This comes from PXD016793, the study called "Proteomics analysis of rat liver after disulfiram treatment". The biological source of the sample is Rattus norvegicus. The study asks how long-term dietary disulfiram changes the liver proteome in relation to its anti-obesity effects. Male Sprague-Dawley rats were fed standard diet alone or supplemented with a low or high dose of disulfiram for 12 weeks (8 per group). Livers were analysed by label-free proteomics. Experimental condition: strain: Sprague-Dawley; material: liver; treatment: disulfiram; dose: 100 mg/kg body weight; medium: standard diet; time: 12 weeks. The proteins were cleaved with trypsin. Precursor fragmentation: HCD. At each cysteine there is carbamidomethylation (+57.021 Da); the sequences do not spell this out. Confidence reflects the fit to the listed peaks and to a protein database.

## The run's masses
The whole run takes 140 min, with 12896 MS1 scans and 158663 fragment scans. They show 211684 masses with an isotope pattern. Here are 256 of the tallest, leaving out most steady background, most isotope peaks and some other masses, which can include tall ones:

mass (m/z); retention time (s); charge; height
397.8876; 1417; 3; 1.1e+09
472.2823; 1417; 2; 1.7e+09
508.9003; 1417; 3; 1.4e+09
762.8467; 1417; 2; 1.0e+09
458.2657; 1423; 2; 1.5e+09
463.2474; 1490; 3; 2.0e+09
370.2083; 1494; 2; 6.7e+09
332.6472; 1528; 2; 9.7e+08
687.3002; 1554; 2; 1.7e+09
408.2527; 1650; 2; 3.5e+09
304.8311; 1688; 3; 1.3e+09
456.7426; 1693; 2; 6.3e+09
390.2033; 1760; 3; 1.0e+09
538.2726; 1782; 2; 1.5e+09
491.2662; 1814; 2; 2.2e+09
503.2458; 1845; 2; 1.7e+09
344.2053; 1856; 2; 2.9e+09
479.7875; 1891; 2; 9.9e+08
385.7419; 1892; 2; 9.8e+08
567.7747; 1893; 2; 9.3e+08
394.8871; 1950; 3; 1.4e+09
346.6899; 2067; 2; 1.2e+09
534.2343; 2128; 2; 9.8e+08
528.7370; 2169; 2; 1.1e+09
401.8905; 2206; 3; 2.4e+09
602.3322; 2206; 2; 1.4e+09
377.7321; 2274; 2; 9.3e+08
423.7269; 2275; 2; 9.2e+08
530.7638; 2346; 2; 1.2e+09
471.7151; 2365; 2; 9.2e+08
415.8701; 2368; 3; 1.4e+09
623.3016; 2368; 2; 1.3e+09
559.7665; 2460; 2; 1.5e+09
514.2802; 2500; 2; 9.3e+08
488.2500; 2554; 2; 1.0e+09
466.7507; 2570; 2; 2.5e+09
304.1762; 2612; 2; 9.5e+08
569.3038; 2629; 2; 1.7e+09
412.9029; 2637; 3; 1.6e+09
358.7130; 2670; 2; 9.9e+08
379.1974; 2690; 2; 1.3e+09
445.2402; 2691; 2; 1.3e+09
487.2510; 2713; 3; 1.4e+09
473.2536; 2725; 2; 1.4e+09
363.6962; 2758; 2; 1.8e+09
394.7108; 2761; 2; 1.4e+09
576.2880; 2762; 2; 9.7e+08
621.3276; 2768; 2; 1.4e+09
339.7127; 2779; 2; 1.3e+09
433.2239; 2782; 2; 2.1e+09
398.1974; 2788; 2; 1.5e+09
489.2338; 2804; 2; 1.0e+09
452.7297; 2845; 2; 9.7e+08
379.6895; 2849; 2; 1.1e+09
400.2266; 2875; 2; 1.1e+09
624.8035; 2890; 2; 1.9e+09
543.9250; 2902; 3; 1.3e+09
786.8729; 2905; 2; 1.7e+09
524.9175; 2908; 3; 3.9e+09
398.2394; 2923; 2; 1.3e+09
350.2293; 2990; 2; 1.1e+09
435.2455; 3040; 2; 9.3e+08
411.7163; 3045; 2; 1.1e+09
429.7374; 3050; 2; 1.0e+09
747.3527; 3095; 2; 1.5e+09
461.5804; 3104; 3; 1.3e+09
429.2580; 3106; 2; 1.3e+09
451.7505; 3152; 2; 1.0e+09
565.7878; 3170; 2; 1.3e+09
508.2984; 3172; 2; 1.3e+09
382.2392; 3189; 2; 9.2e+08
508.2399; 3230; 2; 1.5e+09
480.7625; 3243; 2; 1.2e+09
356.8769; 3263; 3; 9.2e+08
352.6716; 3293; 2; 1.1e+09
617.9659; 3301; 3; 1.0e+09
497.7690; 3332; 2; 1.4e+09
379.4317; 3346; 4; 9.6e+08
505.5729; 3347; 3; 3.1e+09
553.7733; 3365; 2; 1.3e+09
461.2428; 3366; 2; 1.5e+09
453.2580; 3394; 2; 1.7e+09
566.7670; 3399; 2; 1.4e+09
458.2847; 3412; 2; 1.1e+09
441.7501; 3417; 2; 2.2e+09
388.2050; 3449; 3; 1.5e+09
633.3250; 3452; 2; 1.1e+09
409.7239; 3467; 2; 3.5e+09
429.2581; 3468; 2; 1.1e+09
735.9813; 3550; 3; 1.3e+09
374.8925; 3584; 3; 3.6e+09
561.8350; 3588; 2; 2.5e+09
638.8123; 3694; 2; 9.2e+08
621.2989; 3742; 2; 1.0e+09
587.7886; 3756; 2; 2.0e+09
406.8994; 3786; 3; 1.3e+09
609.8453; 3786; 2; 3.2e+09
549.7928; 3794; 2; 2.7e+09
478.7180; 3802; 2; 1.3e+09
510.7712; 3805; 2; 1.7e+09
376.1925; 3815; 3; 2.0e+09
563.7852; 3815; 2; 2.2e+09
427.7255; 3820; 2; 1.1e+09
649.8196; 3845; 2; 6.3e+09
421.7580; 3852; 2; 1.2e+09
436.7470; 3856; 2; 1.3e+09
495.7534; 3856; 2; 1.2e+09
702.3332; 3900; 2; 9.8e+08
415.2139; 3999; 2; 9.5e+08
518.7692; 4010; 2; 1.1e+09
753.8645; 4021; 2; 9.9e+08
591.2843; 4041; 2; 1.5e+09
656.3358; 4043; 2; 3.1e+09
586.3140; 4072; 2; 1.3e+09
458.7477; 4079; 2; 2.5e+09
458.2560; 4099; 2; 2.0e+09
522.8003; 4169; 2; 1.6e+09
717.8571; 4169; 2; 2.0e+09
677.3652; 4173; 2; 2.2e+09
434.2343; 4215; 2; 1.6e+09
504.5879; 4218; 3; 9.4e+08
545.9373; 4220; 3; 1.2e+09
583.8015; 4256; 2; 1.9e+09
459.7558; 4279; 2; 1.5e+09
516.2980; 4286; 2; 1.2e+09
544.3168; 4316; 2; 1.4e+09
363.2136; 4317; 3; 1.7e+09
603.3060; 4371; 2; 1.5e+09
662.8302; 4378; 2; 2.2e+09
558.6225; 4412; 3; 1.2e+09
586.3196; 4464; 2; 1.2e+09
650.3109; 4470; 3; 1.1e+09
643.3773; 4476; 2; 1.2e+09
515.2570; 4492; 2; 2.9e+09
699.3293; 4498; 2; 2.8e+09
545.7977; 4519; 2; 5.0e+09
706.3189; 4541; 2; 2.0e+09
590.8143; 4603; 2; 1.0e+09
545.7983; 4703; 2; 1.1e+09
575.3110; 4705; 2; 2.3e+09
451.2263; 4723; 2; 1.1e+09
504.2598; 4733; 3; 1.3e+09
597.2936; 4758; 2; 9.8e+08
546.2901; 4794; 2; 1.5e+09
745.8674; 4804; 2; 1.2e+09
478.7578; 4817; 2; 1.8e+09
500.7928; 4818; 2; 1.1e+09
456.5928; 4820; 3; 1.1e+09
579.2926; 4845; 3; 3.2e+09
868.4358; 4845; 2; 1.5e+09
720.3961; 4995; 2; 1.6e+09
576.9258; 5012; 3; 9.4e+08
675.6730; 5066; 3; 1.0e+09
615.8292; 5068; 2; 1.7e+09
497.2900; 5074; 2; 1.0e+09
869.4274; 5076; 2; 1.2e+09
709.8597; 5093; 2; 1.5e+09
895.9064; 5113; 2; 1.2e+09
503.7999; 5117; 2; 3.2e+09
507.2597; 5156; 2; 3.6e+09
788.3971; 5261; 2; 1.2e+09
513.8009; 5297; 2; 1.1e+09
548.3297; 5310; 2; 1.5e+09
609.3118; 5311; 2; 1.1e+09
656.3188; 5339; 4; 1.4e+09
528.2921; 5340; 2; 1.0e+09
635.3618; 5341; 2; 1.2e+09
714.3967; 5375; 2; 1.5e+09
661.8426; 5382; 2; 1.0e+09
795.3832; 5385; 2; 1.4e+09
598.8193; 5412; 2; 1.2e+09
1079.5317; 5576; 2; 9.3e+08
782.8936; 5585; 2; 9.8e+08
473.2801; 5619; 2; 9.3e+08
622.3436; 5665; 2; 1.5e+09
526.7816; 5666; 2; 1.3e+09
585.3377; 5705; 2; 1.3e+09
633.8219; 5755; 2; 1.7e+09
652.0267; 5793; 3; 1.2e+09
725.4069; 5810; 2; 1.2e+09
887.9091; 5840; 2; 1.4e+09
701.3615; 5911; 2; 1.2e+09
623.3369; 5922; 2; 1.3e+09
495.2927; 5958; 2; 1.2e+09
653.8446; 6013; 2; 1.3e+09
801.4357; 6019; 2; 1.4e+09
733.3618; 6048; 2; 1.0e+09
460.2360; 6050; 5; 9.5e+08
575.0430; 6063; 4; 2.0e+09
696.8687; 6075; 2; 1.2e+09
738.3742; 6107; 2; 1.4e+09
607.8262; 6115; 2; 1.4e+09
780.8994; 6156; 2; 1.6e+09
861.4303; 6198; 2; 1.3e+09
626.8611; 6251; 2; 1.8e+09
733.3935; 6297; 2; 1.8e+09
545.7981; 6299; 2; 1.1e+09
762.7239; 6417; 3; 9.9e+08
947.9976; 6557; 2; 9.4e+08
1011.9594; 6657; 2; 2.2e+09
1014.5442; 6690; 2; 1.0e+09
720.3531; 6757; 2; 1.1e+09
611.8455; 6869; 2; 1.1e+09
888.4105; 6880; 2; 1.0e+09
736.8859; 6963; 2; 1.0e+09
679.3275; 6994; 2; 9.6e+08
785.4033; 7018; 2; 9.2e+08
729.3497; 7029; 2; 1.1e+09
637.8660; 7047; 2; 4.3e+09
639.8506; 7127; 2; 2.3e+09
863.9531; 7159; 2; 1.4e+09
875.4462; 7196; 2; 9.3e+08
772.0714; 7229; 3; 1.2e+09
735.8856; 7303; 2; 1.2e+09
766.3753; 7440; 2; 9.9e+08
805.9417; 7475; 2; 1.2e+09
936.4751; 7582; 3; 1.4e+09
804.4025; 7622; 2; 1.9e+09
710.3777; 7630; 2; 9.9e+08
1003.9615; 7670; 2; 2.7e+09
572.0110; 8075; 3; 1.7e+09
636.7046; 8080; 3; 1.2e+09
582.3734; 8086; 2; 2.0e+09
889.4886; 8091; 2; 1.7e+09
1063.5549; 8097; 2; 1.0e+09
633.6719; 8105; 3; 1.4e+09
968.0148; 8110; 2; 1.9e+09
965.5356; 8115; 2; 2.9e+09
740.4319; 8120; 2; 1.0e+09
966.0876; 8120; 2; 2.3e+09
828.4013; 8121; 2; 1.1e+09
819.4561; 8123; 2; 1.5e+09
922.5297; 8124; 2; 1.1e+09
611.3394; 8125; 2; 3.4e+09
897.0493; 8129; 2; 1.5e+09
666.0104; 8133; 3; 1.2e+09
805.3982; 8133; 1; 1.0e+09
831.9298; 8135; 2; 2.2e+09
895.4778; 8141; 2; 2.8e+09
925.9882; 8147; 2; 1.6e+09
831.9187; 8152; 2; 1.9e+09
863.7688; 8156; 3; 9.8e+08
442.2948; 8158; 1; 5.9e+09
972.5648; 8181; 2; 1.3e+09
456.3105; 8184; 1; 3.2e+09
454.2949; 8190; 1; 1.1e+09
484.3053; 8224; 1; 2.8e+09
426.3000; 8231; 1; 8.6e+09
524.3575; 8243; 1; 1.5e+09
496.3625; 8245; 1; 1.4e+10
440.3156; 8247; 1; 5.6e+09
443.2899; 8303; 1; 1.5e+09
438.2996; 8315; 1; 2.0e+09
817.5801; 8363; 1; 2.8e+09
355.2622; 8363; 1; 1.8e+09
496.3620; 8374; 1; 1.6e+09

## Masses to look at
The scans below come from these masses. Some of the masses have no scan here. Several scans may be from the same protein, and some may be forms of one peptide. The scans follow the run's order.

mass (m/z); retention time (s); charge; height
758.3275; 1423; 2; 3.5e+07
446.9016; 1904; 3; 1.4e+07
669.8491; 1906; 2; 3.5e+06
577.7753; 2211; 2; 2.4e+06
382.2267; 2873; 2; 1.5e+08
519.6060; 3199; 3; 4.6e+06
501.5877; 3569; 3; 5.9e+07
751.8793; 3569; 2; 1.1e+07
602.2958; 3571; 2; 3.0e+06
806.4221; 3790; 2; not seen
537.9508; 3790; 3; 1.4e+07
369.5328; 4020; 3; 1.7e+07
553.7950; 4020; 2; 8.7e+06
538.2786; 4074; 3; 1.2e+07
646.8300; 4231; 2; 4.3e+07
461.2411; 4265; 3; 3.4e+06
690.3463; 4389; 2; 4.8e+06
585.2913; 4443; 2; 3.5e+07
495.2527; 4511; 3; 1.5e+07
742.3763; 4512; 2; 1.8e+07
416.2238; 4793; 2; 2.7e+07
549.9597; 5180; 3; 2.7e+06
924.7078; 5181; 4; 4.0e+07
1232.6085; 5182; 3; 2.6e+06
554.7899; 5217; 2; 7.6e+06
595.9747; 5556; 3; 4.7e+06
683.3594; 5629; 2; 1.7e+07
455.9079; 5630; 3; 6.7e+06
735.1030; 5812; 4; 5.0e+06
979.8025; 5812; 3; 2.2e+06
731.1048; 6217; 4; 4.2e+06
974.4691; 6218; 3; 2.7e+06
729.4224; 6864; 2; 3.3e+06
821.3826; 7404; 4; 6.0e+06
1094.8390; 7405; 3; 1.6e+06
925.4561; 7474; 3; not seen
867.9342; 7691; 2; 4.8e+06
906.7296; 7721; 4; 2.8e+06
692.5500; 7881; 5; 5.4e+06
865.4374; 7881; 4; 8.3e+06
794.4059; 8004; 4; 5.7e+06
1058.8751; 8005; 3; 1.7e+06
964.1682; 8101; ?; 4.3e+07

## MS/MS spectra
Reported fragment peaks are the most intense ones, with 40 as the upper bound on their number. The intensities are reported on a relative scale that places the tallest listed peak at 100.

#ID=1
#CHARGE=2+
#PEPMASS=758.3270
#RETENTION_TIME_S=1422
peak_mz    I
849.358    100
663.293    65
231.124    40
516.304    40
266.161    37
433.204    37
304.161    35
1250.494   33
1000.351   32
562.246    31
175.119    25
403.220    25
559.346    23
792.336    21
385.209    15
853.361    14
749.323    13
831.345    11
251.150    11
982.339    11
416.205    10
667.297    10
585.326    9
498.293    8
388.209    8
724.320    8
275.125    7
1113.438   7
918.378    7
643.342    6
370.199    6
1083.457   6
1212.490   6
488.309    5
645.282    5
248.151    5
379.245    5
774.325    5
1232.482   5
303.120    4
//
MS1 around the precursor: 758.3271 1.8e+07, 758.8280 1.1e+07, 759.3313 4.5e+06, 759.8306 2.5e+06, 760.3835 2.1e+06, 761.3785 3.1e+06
Assignments: none
Peptide: unassigned

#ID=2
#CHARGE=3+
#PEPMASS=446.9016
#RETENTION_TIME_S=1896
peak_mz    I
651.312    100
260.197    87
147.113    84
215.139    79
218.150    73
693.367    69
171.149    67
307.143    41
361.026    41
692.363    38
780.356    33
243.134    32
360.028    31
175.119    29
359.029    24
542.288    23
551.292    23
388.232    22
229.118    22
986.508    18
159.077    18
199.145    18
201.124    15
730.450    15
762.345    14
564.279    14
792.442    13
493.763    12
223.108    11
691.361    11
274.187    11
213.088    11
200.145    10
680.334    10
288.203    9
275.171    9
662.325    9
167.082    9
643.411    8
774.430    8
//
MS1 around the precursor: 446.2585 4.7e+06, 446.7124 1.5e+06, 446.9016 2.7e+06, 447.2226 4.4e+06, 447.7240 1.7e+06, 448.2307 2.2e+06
Assignments: 147.113 y1, 260.197 y2, 774.430 y6, 986.508 y8, 493.763 y8^2, 542.288 y9^2, 159.077 b2
Peptide: GTPPPDQEKELK (prob. 0.99)
Protein: Serine beta-lactamase-like protein LACTB, mitochondrial (Lactb, D3ZFJ6)

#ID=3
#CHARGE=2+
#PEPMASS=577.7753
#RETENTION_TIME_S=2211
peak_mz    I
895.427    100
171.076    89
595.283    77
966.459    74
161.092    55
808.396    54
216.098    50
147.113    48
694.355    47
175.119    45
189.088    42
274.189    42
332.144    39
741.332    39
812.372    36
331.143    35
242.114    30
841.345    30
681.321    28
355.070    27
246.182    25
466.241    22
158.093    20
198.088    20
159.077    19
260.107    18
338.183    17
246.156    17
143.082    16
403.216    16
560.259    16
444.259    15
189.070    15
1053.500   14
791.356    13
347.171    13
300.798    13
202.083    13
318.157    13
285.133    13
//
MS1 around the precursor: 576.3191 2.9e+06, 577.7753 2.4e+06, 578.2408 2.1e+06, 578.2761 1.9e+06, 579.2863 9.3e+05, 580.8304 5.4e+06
Assignments: 175.119 y1, 338.183 y2, 466.241 y3, 595.283 y4, 694.355 y5, 808.396 y6, 895.427 y7, 966.459 y8, 1053.500 y9, 189.088 b2, 158.093 y1-NH3, 171.076 b2-H2O, 242.114 b3-H2O, 161.092 a2, 159.077 SA internal, 202.083 SN internal
Peptide: TSASNVEQYR (prob. 0.99)
Protein: Nucleoprotein TPR (Tpr, F1MA98)

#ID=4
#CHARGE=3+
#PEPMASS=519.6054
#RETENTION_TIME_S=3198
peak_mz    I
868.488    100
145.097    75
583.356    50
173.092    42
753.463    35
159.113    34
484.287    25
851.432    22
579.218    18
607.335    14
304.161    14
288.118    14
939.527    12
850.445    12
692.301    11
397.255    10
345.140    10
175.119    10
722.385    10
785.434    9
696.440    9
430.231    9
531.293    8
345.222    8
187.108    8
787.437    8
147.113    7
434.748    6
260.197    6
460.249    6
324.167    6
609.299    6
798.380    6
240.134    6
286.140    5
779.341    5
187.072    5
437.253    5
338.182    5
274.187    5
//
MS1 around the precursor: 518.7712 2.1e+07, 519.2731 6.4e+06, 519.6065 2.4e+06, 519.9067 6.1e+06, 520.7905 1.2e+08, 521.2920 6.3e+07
Assignments: 175.119 y1, 345.222 y3, 460.249 y4, 607.335 y11^2, 609.299 b8-H2O
Peptide: GSAGAPSVENVKN[Deamidated]GIR (prob. 0.65) or something else (prob. 0.35)
Protein: Protein phosphatase 1A (Ppm1a, P20650), if the peptide is right

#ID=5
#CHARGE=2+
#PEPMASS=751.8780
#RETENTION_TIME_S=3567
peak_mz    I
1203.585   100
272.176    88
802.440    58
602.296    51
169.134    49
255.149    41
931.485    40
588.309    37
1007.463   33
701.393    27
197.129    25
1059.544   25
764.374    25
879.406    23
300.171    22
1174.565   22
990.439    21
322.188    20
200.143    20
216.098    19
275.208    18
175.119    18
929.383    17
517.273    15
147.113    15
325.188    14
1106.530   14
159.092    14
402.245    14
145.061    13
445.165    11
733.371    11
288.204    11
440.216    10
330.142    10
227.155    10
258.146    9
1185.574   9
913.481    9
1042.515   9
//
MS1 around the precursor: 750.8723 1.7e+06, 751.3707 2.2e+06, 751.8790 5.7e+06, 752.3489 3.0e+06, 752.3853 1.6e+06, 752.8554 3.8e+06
Assignments: 147.113 y1, 275.208 y2, 764.374 y7, 879.406 y8, 1007.463 y9, 1106.530 y10, 1203.585 y11, 602.296 y11^2, 300.171 b2, 990.439 y9-NH3, 1185.574 y11-H2O, 272.176 a2, 145.061 SG internal, 169.134 PV-CO internal, 197.129 PV internal, 325.188 PVQ internal, 440.216 PVQD internal, 159.092 imm(W)
Peptide: WLPVQDSGTEDKK (prob. 0.99)
Protein: Signal peptidase complex subunit 1 (Spcs1, D3ZFK5)

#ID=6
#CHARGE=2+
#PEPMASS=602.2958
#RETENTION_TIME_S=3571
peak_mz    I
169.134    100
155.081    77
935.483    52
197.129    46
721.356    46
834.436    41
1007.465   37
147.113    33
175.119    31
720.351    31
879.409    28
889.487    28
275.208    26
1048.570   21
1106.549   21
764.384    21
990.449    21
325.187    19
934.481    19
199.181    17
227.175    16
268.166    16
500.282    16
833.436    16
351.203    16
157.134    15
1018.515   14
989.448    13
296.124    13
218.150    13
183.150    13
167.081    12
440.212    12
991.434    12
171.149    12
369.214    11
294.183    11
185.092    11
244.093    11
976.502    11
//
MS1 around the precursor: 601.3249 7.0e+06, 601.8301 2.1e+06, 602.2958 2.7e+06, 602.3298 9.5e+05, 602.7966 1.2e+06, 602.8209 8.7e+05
Against scan 5, the neutral mass is about 299.16 Da lighter. The two peak together, so the shorter may have broken off the longer in the ion source. Shared peaks include that scan's y1, y2, y7, y8, y9 and y10.
Assignments: 147.113 y1, 275.208 y2, 764.384 y7, 879.409 y8, 1007.465 y9, 1106.549 y10, 197.129 b2, 325.187 b3, 440.212 b4, 989.448 y9-H2O, 990.449 y9-NH3, 169.134 a2
Peptide: PVQDSGTEDKK (prob. 0.99)
Protein: Signal peptidase complex subunit 1 (Spcs1, D3ZFK5)

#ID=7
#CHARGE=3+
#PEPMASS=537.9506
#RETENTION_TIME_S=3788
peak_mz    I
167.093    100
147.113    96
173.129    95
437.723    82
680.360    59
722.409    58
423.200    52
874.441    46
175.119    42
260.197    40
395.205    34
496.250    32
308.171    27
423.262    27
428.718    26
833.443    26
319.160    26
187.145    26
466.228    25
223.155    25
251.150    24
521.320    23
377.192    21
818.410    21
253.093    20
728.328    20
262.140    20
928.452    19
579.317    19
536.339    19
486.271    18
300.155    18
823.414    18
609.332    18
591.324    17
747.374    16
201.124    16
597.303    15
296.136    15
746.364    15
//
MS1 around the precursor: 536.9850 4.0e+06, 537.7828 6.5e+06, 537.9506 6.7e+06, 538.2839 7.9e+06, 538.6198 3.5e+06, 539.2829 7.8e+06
Assignments: 147.113 y1, 260.197 y2, 423.262 y3, 536.339 y4, 722.409 y6, 486.271 b4, 833.443 y7-NH3, 308.171 b5-H2O^2, 300.155 GEL internal
Peptide: KKNDFEQGELYLK (prob. 0.99)
Protein: Serine beta-lactamase-like protein LACTB, mitochondrial (Lactb, D3ZFJ6)

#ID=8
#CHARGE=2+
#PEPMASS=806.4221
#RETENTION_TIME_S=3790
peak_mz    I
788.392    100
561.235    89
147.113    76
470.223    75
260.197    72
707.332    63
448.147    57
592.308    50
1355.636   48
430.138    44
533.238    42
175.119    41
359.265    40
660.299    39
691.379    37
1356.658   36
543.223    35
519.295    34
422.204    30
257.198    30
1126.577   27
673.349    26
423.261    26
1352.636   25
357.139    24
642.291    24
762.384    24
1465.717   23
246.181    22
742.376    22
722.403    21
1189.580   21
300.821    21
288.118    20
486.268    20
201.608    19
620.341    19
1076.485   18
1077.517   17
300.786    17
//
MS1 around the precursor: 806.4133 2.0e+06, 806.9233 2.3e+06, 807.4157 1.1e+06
Same neutral mass as scan 7, at another charge and at about the same time. The peaks in common include that scan's b4, y1, y2, y3 and y6.
Assignments: 147.113 y1, 260.197 y2, 423.261 y3, 722.403 y6, 1126.577 y9, 1355.636 y11, 742.376 y12^2, 257.198 b2, 486.268 b4, 762.384 b6, 1076.485 b9, 1189.580 b10, 1352.636 b11, 1465.717 b12
Peptide: KKNDFEQGELYLK (prob. 0.99)
Protein: Serine beta-lactamase-like protein LACTB, mitochondrial (Lactb, D3ZFJ6)

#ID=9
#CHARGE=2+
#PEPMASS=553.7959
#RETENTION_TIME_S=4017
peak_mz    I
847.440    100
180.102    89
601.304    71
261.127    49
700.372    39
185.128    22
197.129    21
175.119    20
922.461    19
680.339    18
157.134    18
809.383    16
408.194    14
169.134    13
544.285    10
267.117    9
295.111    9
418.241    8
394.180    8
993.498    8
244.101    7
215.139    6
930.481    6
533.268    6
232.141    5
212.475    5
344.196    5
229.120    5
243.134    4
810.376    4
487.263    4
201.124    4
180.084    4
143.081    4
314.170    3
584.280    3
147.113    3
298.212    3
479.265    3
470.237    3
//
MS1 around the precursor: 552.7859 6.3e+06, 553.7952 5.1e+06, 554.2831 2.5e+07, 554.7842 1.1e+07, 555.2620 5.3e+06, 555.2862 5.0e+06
Assignments: 175.119 y1, 418.241 y3, 533.268 y4, 680.339 y5, 809.383 y6, 922.461 y7, 993.498 y8, 185.128 b2, 298.212 b3, 157.134 a2, 314.170 ALE internal
Peptide: IALEFDKDR (prob. 0.99)
Protein: Serine beta-lactamase-like protein LACTB, mitochondrial (Lactb, D3ZFJ6)
Likely co-fragmented peptide: IM[Oxidation]FVGGPNTR, charge 2, m/z 554.28; its peaks: 261.127 b2, 408.194 b3, 487.263 y4, 544.285 y5, 601.304 y6, 700.372 y7, 847.440 y8

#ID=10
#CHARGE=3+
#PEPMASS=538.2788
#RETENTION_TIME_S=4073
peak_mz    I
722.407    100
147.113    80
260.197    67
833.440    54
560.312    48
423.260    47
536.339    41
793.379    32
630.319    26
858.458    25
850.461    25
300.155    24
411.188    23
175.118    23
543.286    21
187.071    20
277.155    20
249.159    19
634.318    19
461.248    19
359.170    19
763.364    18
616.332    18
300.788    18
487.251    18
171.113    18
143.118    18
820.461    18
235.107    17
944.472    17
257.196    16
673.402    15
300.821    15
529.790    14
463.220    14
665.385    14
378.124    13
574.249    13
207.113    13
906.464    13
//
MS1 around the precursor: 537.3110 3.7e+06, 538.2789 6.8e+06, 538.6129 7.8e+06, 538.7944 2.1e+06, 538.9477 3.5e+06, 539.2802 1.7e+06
Compared with scan 7, the neutral mass is about 0.98 Da heavier. The peaks in common include that scan's y1, y2, y3, y4 and y6. Shifted by that mass: scan 7's b4 to 487.251.
Assignments: 147.113 y1, 260.197 y2, 423.260 y3, 536.339 y4, 665.385 y5, 722.407 y6, 850.461 y7, 257.196 b2, 487.251 b4, 634.318 b5, 763.364 b6, 833.440 y7-NH3, 187.071 GE internal, 249.159 LY-CO internal, 277.155 LY internal, 300.155 GEL internal, 463.220 GELY internal
Peptide: KKN[Deamidated]DFEQGELYLK (prob. 0.70) or something else (prob. 0.30)
Protein: Serine beta-lactamase-like protein LACTB, mitochondrial (Lactb, D3ZFJ6), if the peptide is right

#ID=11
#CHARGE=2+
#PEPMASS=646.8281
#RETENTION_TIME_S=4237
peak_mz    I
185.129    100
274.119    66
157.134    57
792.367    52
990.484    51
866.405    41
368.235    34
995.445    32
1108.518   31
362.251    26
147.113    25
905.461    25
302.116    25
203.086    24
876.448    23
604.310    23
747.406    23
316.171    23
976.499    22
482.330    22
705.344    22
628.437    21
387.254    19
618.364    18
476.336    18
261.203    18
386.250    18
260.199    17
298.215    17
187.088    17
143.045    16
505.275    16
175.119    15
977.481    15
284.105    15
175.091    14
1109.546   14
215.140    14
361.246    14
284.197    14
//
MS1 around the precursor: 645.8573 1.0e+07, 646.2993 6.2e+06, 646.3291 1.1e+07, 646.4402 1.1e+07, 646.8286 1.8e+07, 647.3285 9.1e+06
Compared with scan 9, this peptide measures about 186.06 Da heavier. Shared peaks include that scan's b2 and b3. Shifted by that mass: scan 9's y3 to 604.310 (y5 here), y5 to 866.405 (y7 here), y6 to 995.445 (y8 here), y7 to 1108.518 (y9 here).
Assignments: 604.310 y5, 866.405 y7, 995.445 y8, 1108.518 y9, 185.129 b2, 298.215 b3, 157.134 a2
Peptide: IALEFDKDRAD (prob. 0.90)
Protein: Serine beta-lactamase-like protein LACTB, mitochondrial (Lactb, D3ZFJ6)
Likely co-fragmented peptide: DWNEELQTTR, charge 2, m/z 646.30; its peaks: 175.119 y1, 302.116 b2, 505.275 y4, 747.406 y6, 876.448 y7, 990.484 y8

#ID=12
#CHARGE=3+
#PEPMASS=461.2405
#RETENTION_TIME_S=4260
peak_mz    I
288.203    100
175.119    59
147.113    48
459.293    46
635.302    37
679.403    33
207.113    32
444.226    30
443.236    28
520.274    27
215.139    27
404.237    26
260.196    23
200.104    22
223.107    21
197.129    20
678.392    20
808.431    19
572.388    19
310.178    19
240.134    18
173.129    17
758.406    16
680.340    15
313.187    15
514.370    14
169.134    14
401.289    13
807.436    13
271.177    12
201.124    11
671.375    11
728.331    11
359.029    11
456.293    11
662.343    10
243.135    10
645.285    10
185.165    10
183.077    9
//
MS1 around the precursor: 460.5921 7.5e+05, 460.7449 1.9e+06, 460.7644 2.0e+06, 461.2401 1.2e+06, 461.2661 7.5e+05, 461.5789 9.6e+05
Assignments: 147.113 y1, 260.196 y2, 459.293 y4, 572.388 y5, 240.134 b2-H2O, 645.285 b5-H2O
Peptide: EKFEEM[Oxidation]IAQIK (prob. 0.90)
Protein: T-complex protein 1 subunit epsilon (Cct5, Q68FQ0)

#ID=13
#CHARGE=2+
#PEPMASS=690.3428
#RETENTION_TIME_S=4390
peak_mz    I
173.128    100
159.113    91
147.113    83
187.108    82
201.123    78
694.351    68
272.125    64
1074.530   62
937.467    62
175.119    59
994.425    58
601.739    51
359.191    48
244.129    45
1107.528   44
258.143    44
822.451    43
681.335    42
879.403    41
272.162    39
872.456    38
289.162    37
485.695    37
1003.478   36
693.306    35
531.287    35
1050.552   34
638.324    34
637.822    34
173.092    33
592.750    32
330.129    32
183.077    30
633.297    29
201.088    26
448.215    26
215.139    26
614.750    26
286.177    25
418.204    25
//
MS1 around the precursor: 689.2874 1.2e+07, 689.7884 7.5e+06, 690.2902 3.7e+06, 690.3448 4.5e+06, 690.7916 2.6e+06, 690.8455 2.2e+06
Assignments: 175.119 y1, 289.162 y2, 418.204 y3, 531.287 y4, 694.351 y5, 822.451 y6, 937.467 y7, 1050.552 y8, 201.088 b2, 330.129 b3, 183.077 b2-H2O, 173.092 a2, 681.335 precursor-H2O^2
Peptide: EAELDKYLENR (prob. 0.99)
Protein: Protein phosphatase 1A (Ppm1a, P20650)

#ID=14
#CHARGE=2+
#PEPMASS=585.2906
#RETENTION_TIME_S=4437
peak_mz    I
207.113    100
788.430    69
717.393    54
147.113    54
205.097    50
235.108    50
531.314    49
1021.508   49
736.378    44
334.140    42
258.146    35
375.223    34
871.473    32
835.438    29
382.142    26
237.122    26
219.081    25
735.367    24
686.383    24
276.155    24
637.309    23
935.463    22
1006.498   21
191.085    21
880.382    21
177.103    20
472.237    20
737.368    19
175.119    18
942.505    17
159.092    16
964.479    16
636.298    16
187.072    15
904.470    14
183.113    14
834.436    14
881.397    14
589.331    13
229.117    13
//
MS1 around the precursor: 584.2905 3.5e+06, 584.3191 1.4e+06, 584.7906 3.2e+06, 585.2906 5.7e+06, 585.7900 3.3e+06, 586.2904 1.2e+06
Assignments: 147.113 y1, 276.155 y2, 375.223 y3, 531.314 y5, 717.393 y6, 788.430 y7, 935.463 y8, 1006.498 y9, 235.108 b2, 382.142 b3, 258.146 y2-H2O, 942.505 y9-CH4SO, 207.113 a2, 191.085 AM[Oxidation]-CO internal, 219.081 AM[Oxidation] internal, 229.117 VE internal, 159.092 imm(W)
Peptide: YAM[Oxidation]AWGVVEK (prob. 0.90)
Protein: Serine beta-lactamase-like protein LACTB, mitochondrial (Lactb, D3ZFJ6)

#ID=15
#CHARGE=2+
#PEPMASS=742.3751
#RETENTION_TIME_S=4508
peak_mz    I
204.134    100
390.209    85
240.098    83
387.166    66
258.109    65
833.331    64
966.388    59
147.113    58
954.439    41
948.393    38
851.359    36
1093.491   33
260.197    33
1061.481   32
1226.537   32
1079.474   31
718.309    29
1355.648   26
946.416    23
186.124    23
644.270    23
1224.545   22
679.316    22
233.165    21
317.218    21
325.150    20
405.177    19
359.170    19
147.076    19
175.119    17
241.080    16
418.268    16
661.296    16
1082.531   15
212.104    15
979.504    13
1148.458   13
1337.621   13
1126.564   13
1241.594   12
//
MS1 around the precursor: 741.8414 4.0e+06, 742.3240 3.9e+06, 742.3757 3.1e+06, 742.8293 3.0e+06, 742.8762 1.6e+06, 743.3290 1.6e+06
Against scan 8, this peptide measures about 128.09 Da lighter. Shared peaks include that scan's y1, y2, y9 and y11. Moved by the same mass: scan 8's b9 to 948.393 (b8 here), b10 to 1061.481 (b9 here), b11 to 1224.545 (b10 here), b12 to 1337.621 (b11 here).
Assignments: 147.113 y1, 260.197 y2, 979.504 y8, 1126.564 y9, 1241.594 y10, 1355.648 y11, 948.393 b8, 1061.481 b9, 1224.545 b10, 1337.621 b11, 387.166 FEQ-H2O internal, 405.177 FEQ internal
Peptide: KNDFEQGELYLK (prob. 0.99)
Protein: Serine beta-lactamase-like protein LACTB, mitochondrial (Lactb, D3ZFJ6)

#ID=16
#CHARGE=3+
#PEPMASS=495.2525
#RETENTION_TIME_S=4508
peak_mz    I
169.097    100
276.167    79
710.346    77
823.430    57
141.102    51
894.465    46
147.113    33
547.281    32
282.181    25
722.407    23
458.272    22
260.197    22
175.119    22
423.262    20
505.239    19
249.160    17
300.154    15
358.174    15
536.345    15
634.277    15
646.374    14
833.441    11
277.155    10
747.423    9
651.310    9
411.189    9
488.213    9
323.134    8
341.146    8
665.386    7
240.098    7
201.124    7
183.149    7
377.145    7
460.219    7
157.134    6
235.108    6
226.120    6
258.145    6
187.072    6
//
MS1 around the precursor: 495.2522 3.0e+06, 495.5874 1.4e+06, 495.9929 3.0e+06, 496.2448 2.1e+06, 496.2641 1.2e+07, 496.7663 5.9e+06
Against scan 8, the neutral mass is about 128.09 Da lighter. Recurring here: that scan's y1, y2, y3 and y6. Moved by the same mass: that scan's b4 to 358.174 (b3 here), b6 to 634.277 (b5 here).
Assignments: 147.113 y1, 260.197 y2, 423.262 y3, 536.345 y4, 665.386 y5, 722.407 y6, 358.174 b3, 505.239 b4, 634.277 b5, 833.441 y7-NH3, 226.120 b2-NH3, 341.146 b3-NH3, 488.213 b4-NH3, 300.154 GEL internal, 377.145 NDF internal
Peptide: KNDFEQGELYLK (prob. 0.99)
Protein: Serine beta-lactamase-like protein LACTB, mitochondrial (Lactb, D3ZFJ6)

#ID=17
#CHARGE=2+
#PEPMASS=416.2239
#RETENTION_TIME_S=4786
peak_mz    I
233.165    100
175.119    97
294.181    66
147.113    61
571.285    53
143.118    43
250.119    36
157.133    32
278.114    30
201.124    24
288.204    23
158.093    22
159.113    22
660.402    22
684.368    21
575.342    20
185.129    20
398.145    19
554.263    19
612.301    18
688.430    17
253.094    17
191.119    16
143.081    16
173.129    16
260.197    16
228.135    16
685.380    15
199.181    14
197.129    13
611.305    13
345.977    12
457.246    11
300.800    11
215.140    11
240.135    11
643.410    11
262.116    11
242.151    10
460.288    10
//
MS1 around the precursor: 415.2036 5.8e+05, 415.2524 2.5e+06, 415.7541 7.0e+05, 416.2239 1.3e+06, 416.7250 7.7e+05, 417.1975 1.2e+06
Assignments: none
Peptide: no reliable match

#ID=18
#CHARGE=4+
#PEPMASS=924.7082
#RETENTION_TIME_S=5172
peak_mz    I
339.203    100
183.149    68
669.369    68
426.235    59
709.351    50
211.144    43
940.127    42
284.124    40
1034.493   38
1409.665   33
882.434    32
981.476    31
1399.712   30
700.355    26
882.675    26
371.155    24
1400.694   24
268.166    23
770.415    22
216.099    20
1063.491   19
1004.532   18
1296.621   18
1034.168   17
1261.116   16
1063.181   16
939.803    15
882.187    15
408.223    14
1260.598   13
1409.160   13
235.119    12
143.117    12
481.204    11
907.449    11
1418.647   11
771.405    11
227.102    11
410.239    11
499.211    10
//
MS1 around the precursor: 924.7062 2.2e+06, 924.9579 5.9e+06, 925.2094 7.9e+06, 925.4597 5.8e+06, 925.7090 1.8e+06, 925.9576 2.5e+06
Assignments: 669.369 y7, 770.415 y8, 1004.532 y10, 1399.712 y15, 700.355 y15^2, 981.476 y20^2, 1260.598 y26^2, 907.449 y28^3, 1409.160 y29^2, 939.803 y29^3, 1034.168 y32^3, 1063.181 y33^3, 882.187 y36^4, 268.166 b3, 1400.694 y29-NH3^2, 143.117 a2, 216.099 ASG internal, 284.124 PAD internal, 339.203 PIQ internal, 371.155 SPAD internal, 426.235 PIQS internal, 882.434 y36^4 13C, 1409.665 y29^2 13C
Peptide: AVPIQSPADPEASGATELPHEQAPGPGSPHTPASPAAR (prob. 0.90)
Protein: Serine beta-lactamase-like protein LACTB, mitochondrial (Lactb, D3ZFJ6)

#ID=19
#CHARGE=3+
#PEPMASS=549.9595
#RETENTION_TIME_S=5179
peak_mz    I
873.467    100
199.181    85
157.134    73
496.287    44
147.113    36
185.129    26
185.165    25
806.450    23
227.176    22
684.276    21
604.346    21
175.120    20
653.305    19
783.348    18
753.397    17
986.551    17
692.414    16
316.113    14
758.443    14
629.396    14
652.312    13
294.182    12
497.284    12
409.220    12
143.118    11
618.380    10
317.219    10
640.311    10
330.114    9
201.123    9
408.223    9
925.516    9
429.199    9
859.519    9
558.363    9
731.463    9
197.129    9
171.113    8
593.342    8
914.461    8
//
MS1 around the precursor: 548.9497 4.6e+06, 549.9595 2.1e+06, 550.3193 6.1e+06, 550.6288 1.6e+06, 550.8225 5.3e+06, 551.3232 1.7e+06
Assignments: 147.113 y1, 618.380 y5, 731.463 y6, 859.519 y7, 185.129 b2, 157.134 a2
Peptide: AIESMEQQLTELKK (prob. 0.90)
Protein: Nucleoprotein TPR (Tpr, F1MA98)

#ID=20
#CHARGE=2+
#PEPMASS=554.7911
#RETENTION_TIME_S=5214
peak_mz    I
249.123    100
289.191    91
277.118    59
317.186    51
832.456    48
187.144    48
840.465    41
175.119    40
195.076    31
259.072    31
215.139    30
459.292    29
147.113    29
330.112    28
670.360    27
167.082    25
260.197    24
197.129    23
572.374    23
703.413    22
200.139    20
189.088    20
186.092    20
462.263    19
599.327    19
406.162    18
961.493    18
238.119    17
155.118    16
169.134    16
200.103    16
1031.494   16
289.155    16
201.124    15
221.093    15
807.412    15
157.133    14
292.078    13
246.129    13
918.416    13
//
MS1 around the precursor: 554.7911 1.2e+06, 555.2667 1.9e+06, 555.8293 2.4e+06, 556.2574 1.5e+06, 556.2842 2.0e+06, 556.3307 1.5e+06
Relative to scan 12, this peptide measures about 273.13 Da lighter. The peaks in common include scan 12's y1, y2, y4 and y5.
Assignments: 147.113 y1, 260.197 y2, 459.292 y4, 572.374 y5, 703.413 y6, 832.456 y7, 961.493 y8, 277.118 b2, 406.162 b3, 249.123 a2
Peptide: FEEMIAQIK (prob. 0.99)
Protein: T-complex protein 1 subunit epsilon (Cct5, Q68FQ0)

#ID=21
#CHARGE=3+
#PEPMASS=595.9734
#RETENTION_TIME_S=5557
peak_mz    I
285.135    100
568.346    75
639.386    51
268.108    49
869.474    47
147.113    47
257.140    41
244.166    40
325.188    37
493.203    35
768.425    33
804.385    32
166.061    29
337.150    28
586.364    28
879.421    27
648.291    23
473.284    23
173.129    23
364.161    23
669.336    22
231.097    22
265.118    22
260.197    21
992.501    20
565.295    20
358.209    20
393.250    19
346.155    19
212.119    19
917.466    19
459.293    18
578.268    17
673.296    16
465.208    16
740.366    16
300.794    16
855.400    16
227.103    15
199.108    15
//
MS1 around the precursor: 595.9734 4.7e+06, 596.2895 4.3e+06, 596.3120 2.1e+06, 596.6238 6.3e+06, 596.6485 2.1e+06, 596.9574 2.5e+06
Compared with scan 20, the neutral mass is about 677.33 Da heavier. The peaks in common include that scan's y1, y2 and y4.
Assignments: 147.113 y1, 260.197 y2, 459.293 y4, 265.118 a2
Peptide: YEKEKFEEMIAQIK (prob. 0.60) or something else (prob. 0.40)
Protein: T-complex protein 1 subunit epsilon (Cct5, Q68FQ0), if the peptide is right

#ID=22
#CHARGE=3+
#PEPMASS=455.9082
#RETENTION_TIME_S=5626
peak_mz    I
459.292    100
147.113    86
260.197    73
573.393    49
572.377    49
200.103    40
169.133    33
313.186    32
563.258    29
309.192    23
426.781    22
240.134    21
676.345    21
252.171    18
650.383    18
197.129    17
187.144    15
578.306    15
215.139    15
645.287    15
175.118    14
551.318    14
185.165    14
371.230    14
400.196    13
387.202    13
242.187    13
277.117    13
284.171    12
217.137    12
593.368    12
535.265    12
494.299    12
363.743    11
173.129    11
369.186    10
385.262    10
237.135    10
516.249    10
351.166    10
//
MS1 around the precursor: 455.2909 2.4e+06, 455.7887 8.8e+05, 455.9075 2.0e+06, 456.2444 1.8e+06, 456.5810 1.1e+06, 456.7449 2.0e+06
Relative to scan 12, the neutral mass is about 16.00 Da lighter. Shared peaks include scan 12's y1, y2, y4 and y5.
Assignments: 147.113 y1, 260.197 y2, 459.292 y4, 572.377 y5, 242.187 y2-H2O, 371.230 y3-NH3, 240.134 b2-H2O, 387.202 b3-H2O, 516.249 b4-H2O, 645.287 b5-H2O, 200.103 AQ internal, 277.117 FE internal, 313.186 IAQ internal
Peptide: EKFEEMIAQIK (prob. 0.90)
Protein: T-complex protein 1 subunit epsilon (Cct5, Q68FQ0)
Likely co-fragmented peptide: DRQYLLFFHK, charge 3, m/z 456.25; its peaks: 284.171 y2, 400.196 b3, 563.258 b4, 578.306 y4, 676.345 b5

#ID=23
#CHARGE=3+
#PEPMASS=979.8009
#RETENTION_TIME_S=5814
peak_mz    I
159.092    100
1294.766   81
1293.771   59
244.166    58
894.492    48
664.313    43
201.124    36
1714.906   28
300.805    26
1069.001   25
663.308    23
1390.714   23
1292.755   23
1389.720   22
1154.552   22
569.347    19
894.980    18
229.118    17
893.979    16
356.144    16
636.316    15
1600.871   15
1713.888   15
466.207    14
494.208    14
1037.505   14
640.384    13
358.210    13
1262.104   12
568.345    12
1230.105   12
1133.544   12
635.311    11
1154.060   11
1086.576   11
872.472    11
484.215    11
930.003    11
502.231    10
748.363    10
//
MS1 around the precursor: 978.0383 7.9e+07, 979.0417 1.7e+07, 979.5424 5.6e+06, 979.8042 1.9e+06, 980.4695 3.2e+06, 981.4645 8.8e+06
Assignments: 748.363 y6, 1133.544 y9, 1069.001 y18^2, 1154.060 y20^2, 1262.104 y22^2, 229.118 b2, 502.231 b4, 1230.105 y22-CH4SO^2, 484.215 b4-H2O, 201.124 a2, 159.092 imm(W), 1154.552 y20^2 13C
Peptide: EVWSEGLGYADVENRVPCKPETVM[Oxidation]R (prob. 0.90)
Protein: Serine beta-lactamase-like protein LACTB, mitochondrial (Lactb, D3ZFJ6)

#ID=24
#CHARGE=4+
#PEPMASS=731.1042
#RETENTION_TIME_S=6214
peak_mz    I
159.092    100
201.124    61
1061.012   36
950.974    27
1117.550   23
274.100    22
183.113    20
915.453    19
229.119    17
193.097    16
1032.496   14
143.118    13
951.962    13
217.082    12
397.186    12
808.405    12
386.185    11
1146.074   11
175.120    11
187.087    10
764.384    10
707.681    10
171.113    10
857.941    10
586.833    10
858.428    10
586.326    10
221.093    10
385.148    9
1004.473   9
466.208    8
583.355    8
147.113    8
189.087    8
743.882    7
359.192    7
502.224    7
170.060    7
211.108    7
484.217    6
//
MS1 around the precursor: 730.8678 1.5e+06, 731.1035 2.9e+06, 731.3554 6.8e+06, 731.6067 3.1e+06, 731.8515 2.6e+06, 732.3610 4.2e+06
Against scan 23, this peptide measures about 15.99 Da lighter. The peaks in common include scan 23's b2 and b4. Shifted by that mass, divided by the ion's charge: that scan's y9 to 1117.550, y18^2 to 1061.012, y20^2 to 1146.074.
Assignments: 175.120 y1, 1117.550 y9, 743.882 y12^2, 808.405 y13^2, 857.941 y14^2, 915.453 y15^2, 950.974 y16^2, 1032.496 y17^2, 1061.012 y18^2, 707.681 y18^3, 1146.074 y20^2, 764.384 y20^3, 229.119 b2, 502.224 b4, 211.108 b2-H2O, 397.186 b3-H2O, 484.217 b4-H2O, 201.124 a2, 143.118 GL-CO internal, 171.113 GL internal, 189.087 SE-CO internal, 193.097 GY-CO internal, 217.082 SE internal, 221.093 GY internal, 386.185 PCK internal, 159.092 imm(W)
Peptide: EVWSEGLGYADVENRVPCKPETVMR (prob. 0.99)
Protein: Serine beta-lactamase-like protein LACTB, mitochondrial (Lactb, D3ZFJ6)

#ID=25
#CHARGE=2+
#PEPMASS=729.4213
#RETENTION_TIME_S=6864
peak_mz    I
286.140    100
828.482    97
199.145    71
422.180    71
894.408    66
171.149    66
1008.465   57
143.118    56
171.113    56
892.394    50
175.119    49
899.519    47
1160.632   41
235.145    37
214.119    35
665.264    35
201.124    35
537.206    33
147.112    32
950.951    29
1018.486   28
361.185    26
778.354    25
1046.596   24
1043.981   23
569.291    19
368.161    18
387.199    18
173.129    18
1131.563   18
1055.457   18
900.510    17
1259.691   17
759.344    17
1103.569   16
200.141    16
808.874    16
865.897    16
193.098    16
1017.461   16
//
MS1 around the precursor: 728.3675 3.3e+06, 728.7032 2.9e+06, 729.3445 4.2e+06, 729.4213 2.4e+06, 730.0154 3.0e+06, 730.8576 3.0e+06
Assignments: 147.112 y1, 828.482 y7, 899.519 y8, 1046.596 y9, 1160.632 y10, 1259.691 y11, 199.145 b2, 171.149 a2, 361.185 VNF internal, 569.291 PTIQE internal
Peptide: VVVNFAPTIQEIK (prob. 0.99)
Protein: Neuronal growth regulator 1 (Negr1, Q9Z0J8)

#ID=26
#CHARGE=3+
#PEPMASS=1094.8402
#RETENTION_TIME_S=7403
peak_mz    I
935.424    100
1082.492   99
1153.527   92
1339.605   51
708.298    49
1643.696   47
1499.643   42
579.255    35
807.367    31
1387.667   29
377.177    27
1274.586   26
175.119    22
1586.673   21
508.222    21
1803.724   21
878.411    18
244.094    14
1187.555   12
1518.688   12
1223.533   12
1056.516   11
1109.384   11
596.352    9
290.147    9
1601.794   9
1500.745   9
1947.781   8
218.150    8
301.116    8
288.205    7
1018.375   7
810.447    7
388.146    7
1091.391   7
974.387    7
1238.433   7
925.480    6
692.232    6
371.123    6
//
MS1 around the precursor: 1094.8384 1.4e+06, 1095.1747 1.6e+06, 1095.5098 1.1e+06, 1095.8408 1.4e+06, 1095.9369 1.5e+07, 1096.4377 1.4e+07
Assignments: 218.150 y2, 596.352 y5, 810.447 y7, 925.480 y8, 1056.516 y9, 1187.555 y10, 1274.586 y11, 1387.667 y12, 1500.745 y13, 1601.794 y14, 1223.533 b11
Peptide: M[Oxidation]M[Oxidation]VDKDGDVTVTNDGATILSMMDVDHQIAK (prob. 0.90)
Protein: T-complex protein 1 subunit epsilon (Cct5, Q68FQ0)

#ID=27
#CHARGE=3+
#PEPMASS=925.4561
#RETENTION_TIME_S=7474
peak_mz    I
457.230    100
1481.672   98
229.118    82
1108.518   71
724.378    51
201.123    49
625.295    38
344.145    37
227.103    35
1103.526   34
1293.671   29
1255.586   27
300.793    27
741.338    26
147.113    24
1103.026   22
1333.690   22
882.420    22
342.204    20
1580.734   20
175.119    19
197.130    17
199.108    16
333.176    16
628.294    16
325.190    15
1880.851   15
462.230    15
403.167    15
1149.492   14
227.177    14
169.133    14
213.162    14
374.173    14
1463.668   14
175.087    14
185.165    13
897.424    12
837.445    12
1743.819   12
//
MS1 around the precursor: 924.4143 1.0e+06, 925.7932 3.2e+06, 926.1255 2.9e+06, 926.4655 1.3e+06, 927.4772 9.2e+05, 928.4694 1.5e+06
Assignments: 147.113 y1, 333.176 y3, 882.420 y7, 1108.518 y9, 1255.586 y10, 628.294 y10^2, 1481.672 y12, 741.338 y12^2, 1580.734 y13, 1743.819 y14, 1880.851 y15, 1103.026 y18^2, 229.118 b2, 342.204 b3, 457.230 b4, 1293.671 b11, 1463.668 y12-H2O, 201.123 a2, 169.133 PV-CO internal, 197.130 PV internal, 199.108 PE-CO internal, 227.103 PE internal, 344.145 DLD internal, 374.173 PEF internal, 724.378 PVQHYV internal, 1103.526 y18^2 13C
Peptide: LDLDLPVQHYVPEFPEKEYEGEK (prob. 0.99)
Protein: Serine beta-lactamase-like protein LACTB, mitochondrial (Lactb, D3ZFJ6)

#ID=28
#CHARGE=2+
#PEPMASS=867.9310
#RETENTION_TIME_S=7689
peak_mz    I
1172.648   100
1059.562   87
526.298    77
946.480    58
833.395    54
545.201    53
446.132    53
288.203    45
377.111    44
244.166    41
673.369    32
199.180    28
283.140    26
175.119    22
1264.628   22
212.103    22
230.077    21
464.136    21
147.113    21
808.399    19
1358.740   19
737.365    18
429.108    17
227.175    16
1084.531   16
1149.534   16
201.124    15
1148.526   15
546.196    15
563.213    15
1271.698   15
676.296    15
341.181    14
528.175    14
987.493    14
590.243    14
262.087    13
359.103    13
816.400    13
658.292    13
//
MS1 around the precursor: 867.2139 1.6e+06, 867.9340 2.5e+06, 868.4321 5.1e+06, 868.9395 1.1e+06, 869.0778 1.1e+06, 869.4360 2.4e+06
Assignments: 147.113 y1, 244.166 y2, 526.298 y5, 673.369 y6, 833.395 y7, 946.480 y8, 1059.562 y9, 1172.648 y10, 1358.740 y12, 230.077 b2, 377.111 b3, 563.213 b5, 676.296 b6, 359.103 b3-H2O, 446.132 b4-H2O, 545.201 b5-H2O, 658.292 b6-H2O, 199.180 IL-CO internal, 212.103 PN internal, 227.175 IL internal, 262.087 NM[Oxidation] internal, 283.140 PNA internal
Peptide: DNM[Oxidation]SVILICFPNAPK (prob. 0.99)
Protein: Protein phosphatase 1A (Ppm1a, P20650)

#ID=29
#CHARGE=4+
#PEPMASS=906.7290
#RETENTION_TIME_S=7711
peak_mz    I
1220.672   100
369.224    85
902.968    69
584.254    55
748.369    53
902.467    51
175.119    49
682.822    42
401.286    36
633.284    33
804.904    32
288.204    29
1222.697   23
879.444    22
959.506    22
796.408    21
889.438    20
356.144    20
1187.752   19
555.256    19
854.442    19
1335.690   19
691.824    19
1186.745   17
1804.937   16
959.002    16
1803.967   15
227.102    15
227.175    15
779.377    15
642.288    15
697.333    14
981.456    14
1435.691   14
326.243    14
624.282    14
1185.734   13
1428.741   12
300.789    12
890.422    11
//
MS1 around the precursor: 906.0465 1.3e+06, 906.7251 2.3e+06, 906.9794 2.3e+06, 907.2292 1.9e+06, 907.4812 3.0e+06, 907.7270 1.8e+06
Assignments: 175.119 y1, 369.224 y3, 1220.672 y11, 1335.690 y12, 902.467 y16^2, 959.002 y17^2, 981.456 b10, 555.256 b12^2, 642.288 b14^2, 691.824 b15^2, 748.369 b16^2, 804.904 b17^2, 854.442 b18^2, 959.506 b20^2, 633.284 b14-H2O^2, 682.822 b15-H2O^2, 227.102 PE internal, 227.175 LL internal, 326.243 VLL internal, 356.144 PEE internal, 584.254 PEELD internal, 902.968 y16^2 13C
Peptide: HYASHTGGAVGASSVLLVLPEELDPEAVNNKVPPR (prob. 0.90)
Protein: Serine beta-lactamase-like protein LACTB, mitochondrial (Lactb, D3ZFJ6)

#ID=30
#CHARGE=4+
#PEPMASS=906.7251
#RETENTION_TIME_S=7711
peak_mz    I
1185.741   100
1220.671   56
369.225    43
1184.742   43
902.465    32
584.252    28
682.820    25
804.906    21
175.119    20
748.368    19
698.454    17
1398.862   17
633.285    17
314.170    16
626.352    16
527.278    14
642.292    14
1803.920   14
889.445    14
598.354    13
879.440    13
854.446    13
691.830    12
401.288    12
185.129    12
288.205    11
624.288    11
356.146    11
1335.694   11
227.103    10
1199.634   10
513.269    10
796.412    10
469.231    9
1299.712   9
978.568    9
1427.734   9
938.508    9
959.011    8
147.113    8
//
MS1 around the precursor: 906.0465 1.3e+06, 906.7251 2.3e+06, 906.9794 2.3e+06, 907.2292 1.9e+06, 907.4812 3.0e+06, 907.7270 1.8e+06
The same precursor as scan 29 and at about the same time. Shared peaks include that scan's b17^2, b18^2, y1, y3, y11, y12, y16^2 and y17^2.
Assignments: 175.119 y1, 369.225 y3, 1220.671 y11, 1335.694 y12, 1803.920 y16, 902.465 y16^2, 959.011 y17^2, 938.508 y27^3, 642.292 b14^2, 691.830 b15^2, 748.368 b16^2, 804.906 b17^2, 854.446 b18^2, 633.285 b14-H2O^2, 682.820 b15-H2O^2, 227.103 PE internal, 356.146 PEE internal, 469.231 LPEE internal, 584.252 PEELD internal
Peptide: HYASHTGGAVGASSVLLVLPEELDPEAVNNKVPPR (prob. 0.90)
Protein: Serine beta-lactamase-like protein LACTB, mitochondrial (Lactb, D3ZFJ6)
Likely co-fragmented peptide: IAEVGGVPYLLPLVNKK, charge 2, m/z 905.55; its peaks: 147.113 y1, 185.129 b2, 314.170 b3, 626.352 b7, 698.454 y6, 1184.742 y10

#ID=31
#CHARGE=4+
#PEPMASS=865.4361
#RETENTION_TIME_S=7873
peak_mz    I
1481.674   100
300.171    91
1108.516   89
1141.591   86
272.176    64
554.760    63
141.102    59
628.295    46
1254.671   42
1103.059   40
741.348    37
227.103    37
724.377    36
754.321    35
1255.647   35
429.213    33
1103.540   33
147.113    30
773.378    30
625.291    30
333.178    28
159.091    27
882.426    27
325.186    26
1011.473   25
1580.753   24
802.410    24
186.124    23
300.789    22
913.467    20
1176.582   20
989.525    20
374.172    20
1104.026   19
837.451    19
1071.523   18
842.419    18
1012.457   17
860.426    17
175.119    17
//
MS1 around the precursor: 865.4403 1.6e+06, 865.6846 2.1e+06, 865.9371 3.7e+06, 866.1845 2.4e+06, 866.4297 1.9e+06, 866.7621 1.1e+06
Against scan 27, this peptide measures about 684.37 Da heavier. The peaks in common include scan 27's y1, y3, y7, y9, y10^2, y12, y12^2 and y13. Moved by the same mass: that scan's b2 to 913.467 (b8 here), b4 to 1141.591 (b10 here).
Assignments: 147.113 y1, 333.178 y3, 625.291 y5, 754.321 y6, 882.426 y7, 1011.473 y8, 1108.516 y9, 554.760 y9^2, 628.295 y10^2, 1481.674 y12, 741.348 y12^2, 1580.753 y13, 773.378 y19^3, 300.171 b2, 429.213 b3, 913.467 b8, 1141.591 b10, 1254.671 b11, 989.525 b17^2, 272.176 a2, 186.124 GK internal, 227.103 PE internal, 325.186 PVQ internal, 374.172 PEF internal, 724.377 PVQHYV internal, 159.091 imm(W)
Peptide: LWEAGKLDLDLPVQHYVPEFPEKEYEGEK (prob. 0.99)
Protein: Serine beta-lactamase-like protein LACTB, mitochondrial (Lactb, D3ZFJ6)

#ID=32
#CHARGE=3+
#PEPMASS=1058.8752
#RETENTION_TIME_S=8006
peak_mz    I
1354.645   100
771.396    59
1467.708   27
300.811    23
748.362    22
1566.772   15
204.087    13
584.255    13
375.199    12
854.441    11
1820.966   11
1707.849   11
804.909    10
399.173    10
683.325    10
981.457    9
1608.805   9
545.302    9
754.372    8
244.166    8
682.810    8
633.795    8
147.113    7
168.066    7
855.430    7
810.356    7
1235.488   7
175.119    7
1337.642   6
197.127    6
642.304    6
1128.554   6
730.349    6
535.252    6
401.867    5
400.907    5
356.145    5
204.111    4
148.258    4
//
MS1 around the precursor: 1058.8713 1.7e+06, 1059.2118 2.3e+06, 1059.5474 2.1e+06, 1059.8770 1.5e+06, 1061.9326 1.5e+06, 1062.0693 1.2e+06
Against scan 30, this peptide measures about 449.27 Da lighter. Recurring here: that scan's b14^2, b16^2, b17^2 and b18^2. Shifted by that mass: scan 30's y11 to 771.396 (y7 here), y16 to 1354.645 (y12 here).
Assignments: 147.113 y1, 375.199 y3, 545.302 y5, 771.396 y7, 1128.554 y10, 1354.645 y12, 1467.708 y13, 1566.772 y14, 981.457 b10, 642.304 b14^2, 748.362 b16^2, 1608.805 b17, 804.909 b17^2, 1707.849 b18, 854.441 b18^2, 1820.966 b19, 754.372 y7-NH3, 1337.642 y12-NH3, 682.810 b15-H2O^2, 356.145 PEE internal, 584.255 PEELD internal
Peptide: HYASHTGGAVGASSVLLVLPEELDPEAVNNK (prob. 0.90)
Protein: Serine beta-lactamase-like protein LACTB, mitochondrial (Lactb, D3ZFJ6)

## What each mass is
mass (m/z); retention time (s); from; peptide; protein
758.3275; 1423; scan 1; unknown; -
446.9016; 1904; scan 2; GTPPPDQEKELK; Lactb
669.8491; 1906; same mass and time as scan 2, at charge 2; GTPPPDQEKELK; Lactb
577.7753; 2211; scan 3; TSASNVEQYR; Tpr
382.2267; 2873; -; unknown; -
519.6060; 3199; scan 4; GSAGAPSVENVKN[Deamidated]GIR (uncertain); Ppm1a, if the peptide is right
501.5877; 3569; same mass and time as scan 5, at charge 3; WLPVQDSGTEDKK; Spcs1
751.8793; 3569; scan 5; WLPVQDSGTEDKK; Spcs1
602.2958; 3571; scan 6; PVQDSGTEDKK; Spcs1
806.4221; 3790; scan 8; KKNDFEQGELYLK; Lactb
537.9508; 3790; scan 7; KKNDFEQGELYLK; Lactb
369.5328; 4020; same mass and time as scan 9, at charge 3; IALEFDKDR; Lactb
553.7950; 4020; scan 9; IALEFDKDR; Lactb
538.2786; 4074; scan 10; KKN[Deamidated]DFEQGELYLK (uncertain); Lactb, if the peptide is right
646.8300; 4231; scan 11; IALEFDKDRAD; Lactb
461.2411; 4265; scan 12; EKFEEM[Oxidation]IAQIK; Cct5
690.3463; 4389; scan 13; EAELDKYLENR; Ppm1a
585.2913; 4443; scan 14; YAM[Oxidation]AWGVVEK; Lactb
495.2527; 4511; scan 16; KNDFEQGELYLK; Lactb
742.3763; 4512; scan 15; KNDFEQGELYLK; Lactb
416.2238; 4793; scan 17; unknown; -
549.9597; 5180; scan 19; AIESMEQQLTELKK; Tpr
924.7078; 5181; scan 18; AVPIQSPADPEASGATELPHEQAPGPGSPHTPASPAAR; Lactb
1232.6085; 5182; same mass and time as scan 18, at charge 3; AVPIQSPADPEASGATELPHEQAPGPGSPHTPASPAAR; Lactb
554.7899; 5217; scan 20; FEEMIAQIK; Cct5
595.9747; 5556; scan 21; YEKEKFEEMIAQIK (uncertain); Cct5, if the peptide is right
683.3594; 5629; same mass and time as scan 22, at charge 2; EKFEEMIAQIK; Cct5
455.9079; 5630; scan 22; EKFEEMIAQIK; Cct5
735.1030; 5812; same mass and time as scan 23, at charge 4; EVWSEGLGYADVENRVPCKPETVM[Oxidation]R; Lactb
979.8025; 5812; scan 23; EVWSEGLGYADVENRVPCKPETVM[Oxidation]R; Lactb
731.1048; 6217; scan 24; EVWSEGLGYADVENRVPCKPETVMR; Lactb
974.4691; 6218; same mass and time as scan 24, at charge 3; EVWSEGLGYADVENRVPCKPETVMR; Lactb
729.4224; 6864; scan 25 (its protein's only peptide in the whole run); VVVNFAPTIQEIK; Negr1 (rests on one peptide)
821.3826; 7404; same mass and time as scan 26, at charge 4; M[Oxidation]M[Oxidation]VDKDGDVTVTNDGATILSMMDVDHQIAK; Cct5
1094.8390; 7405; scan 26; M[Oxidation]M[Oxidation]VDKDGDVTVTNDGATILSMMDVDHQIAK; Cct5
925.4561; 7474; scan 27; LDLDLPVQHYVPEFPEKEYEGEK; Lactb
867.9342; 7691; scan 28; DNM[Oxidation]SVILICFPNAPK; Ppm1a
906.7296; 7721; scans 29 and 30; HYASHTGGAVGASSVLLVLPEELDPEAVNNKVPPR; Lactb
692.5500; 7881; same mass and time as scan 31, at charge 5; LWEAGKLDLDLPVQHYVPEFPEKEYEGEK; Lactb
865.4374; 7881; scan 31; LWEAGKLDLDLPVQHYVPEFPEKEYEGEK; Lactb
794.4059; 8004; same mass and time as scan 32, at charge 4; HYASHTGGAVGASSVLLVLPEELDPEAVNNK; Lactb
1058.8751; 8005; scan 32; HYASHTGGAVGASSVLLVLPEELDPEAVNNK; Lactb
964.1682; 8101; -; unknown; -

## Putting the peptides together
- Scans 2, 7, 8, 9, 11, 14, 15, 16, 18, 23, 24, 27, 29, 30, 31 and 32: 12 peptides of Serine beta-lactamase-like protein LACTB, mitochondrial (Lactb, D3ZFJ6). These scans cover residues 63-100, 135-159, 175-203, 242-253, 286-298, 463-472, 484-518 and 540-550 of its 550 residues. Scan 10 may belong here too.
- Scans 3 and 19: 2 peptides of Nucleoprotein TPR (Tpr, F1MA98). These scans cover residues 957-966 and 1025-1038 of its 2360 residues.
- Scans 5 and 6: 2 peptides of Signal peptidase complex subunit 1 (Spcs1, D3ZFK5). These scans cover residues 137-149 of its 162 residues.
- Scans 12, 20, 22 and 26: 3 peptides of T-complex protein 1 subunit epsilon (Cct5, Q68FQ0). These scans cover residues 60-89 and 283-293 of its 541 residues. Scan 21 may belong here too.
- Scans 13 and 28: 2 peptides of Protein phosphatase 1A (Ppm1a, P20650). These scans cover residues 282-296 and 305-315 of its 382 residues. Scan 4 may belong here too.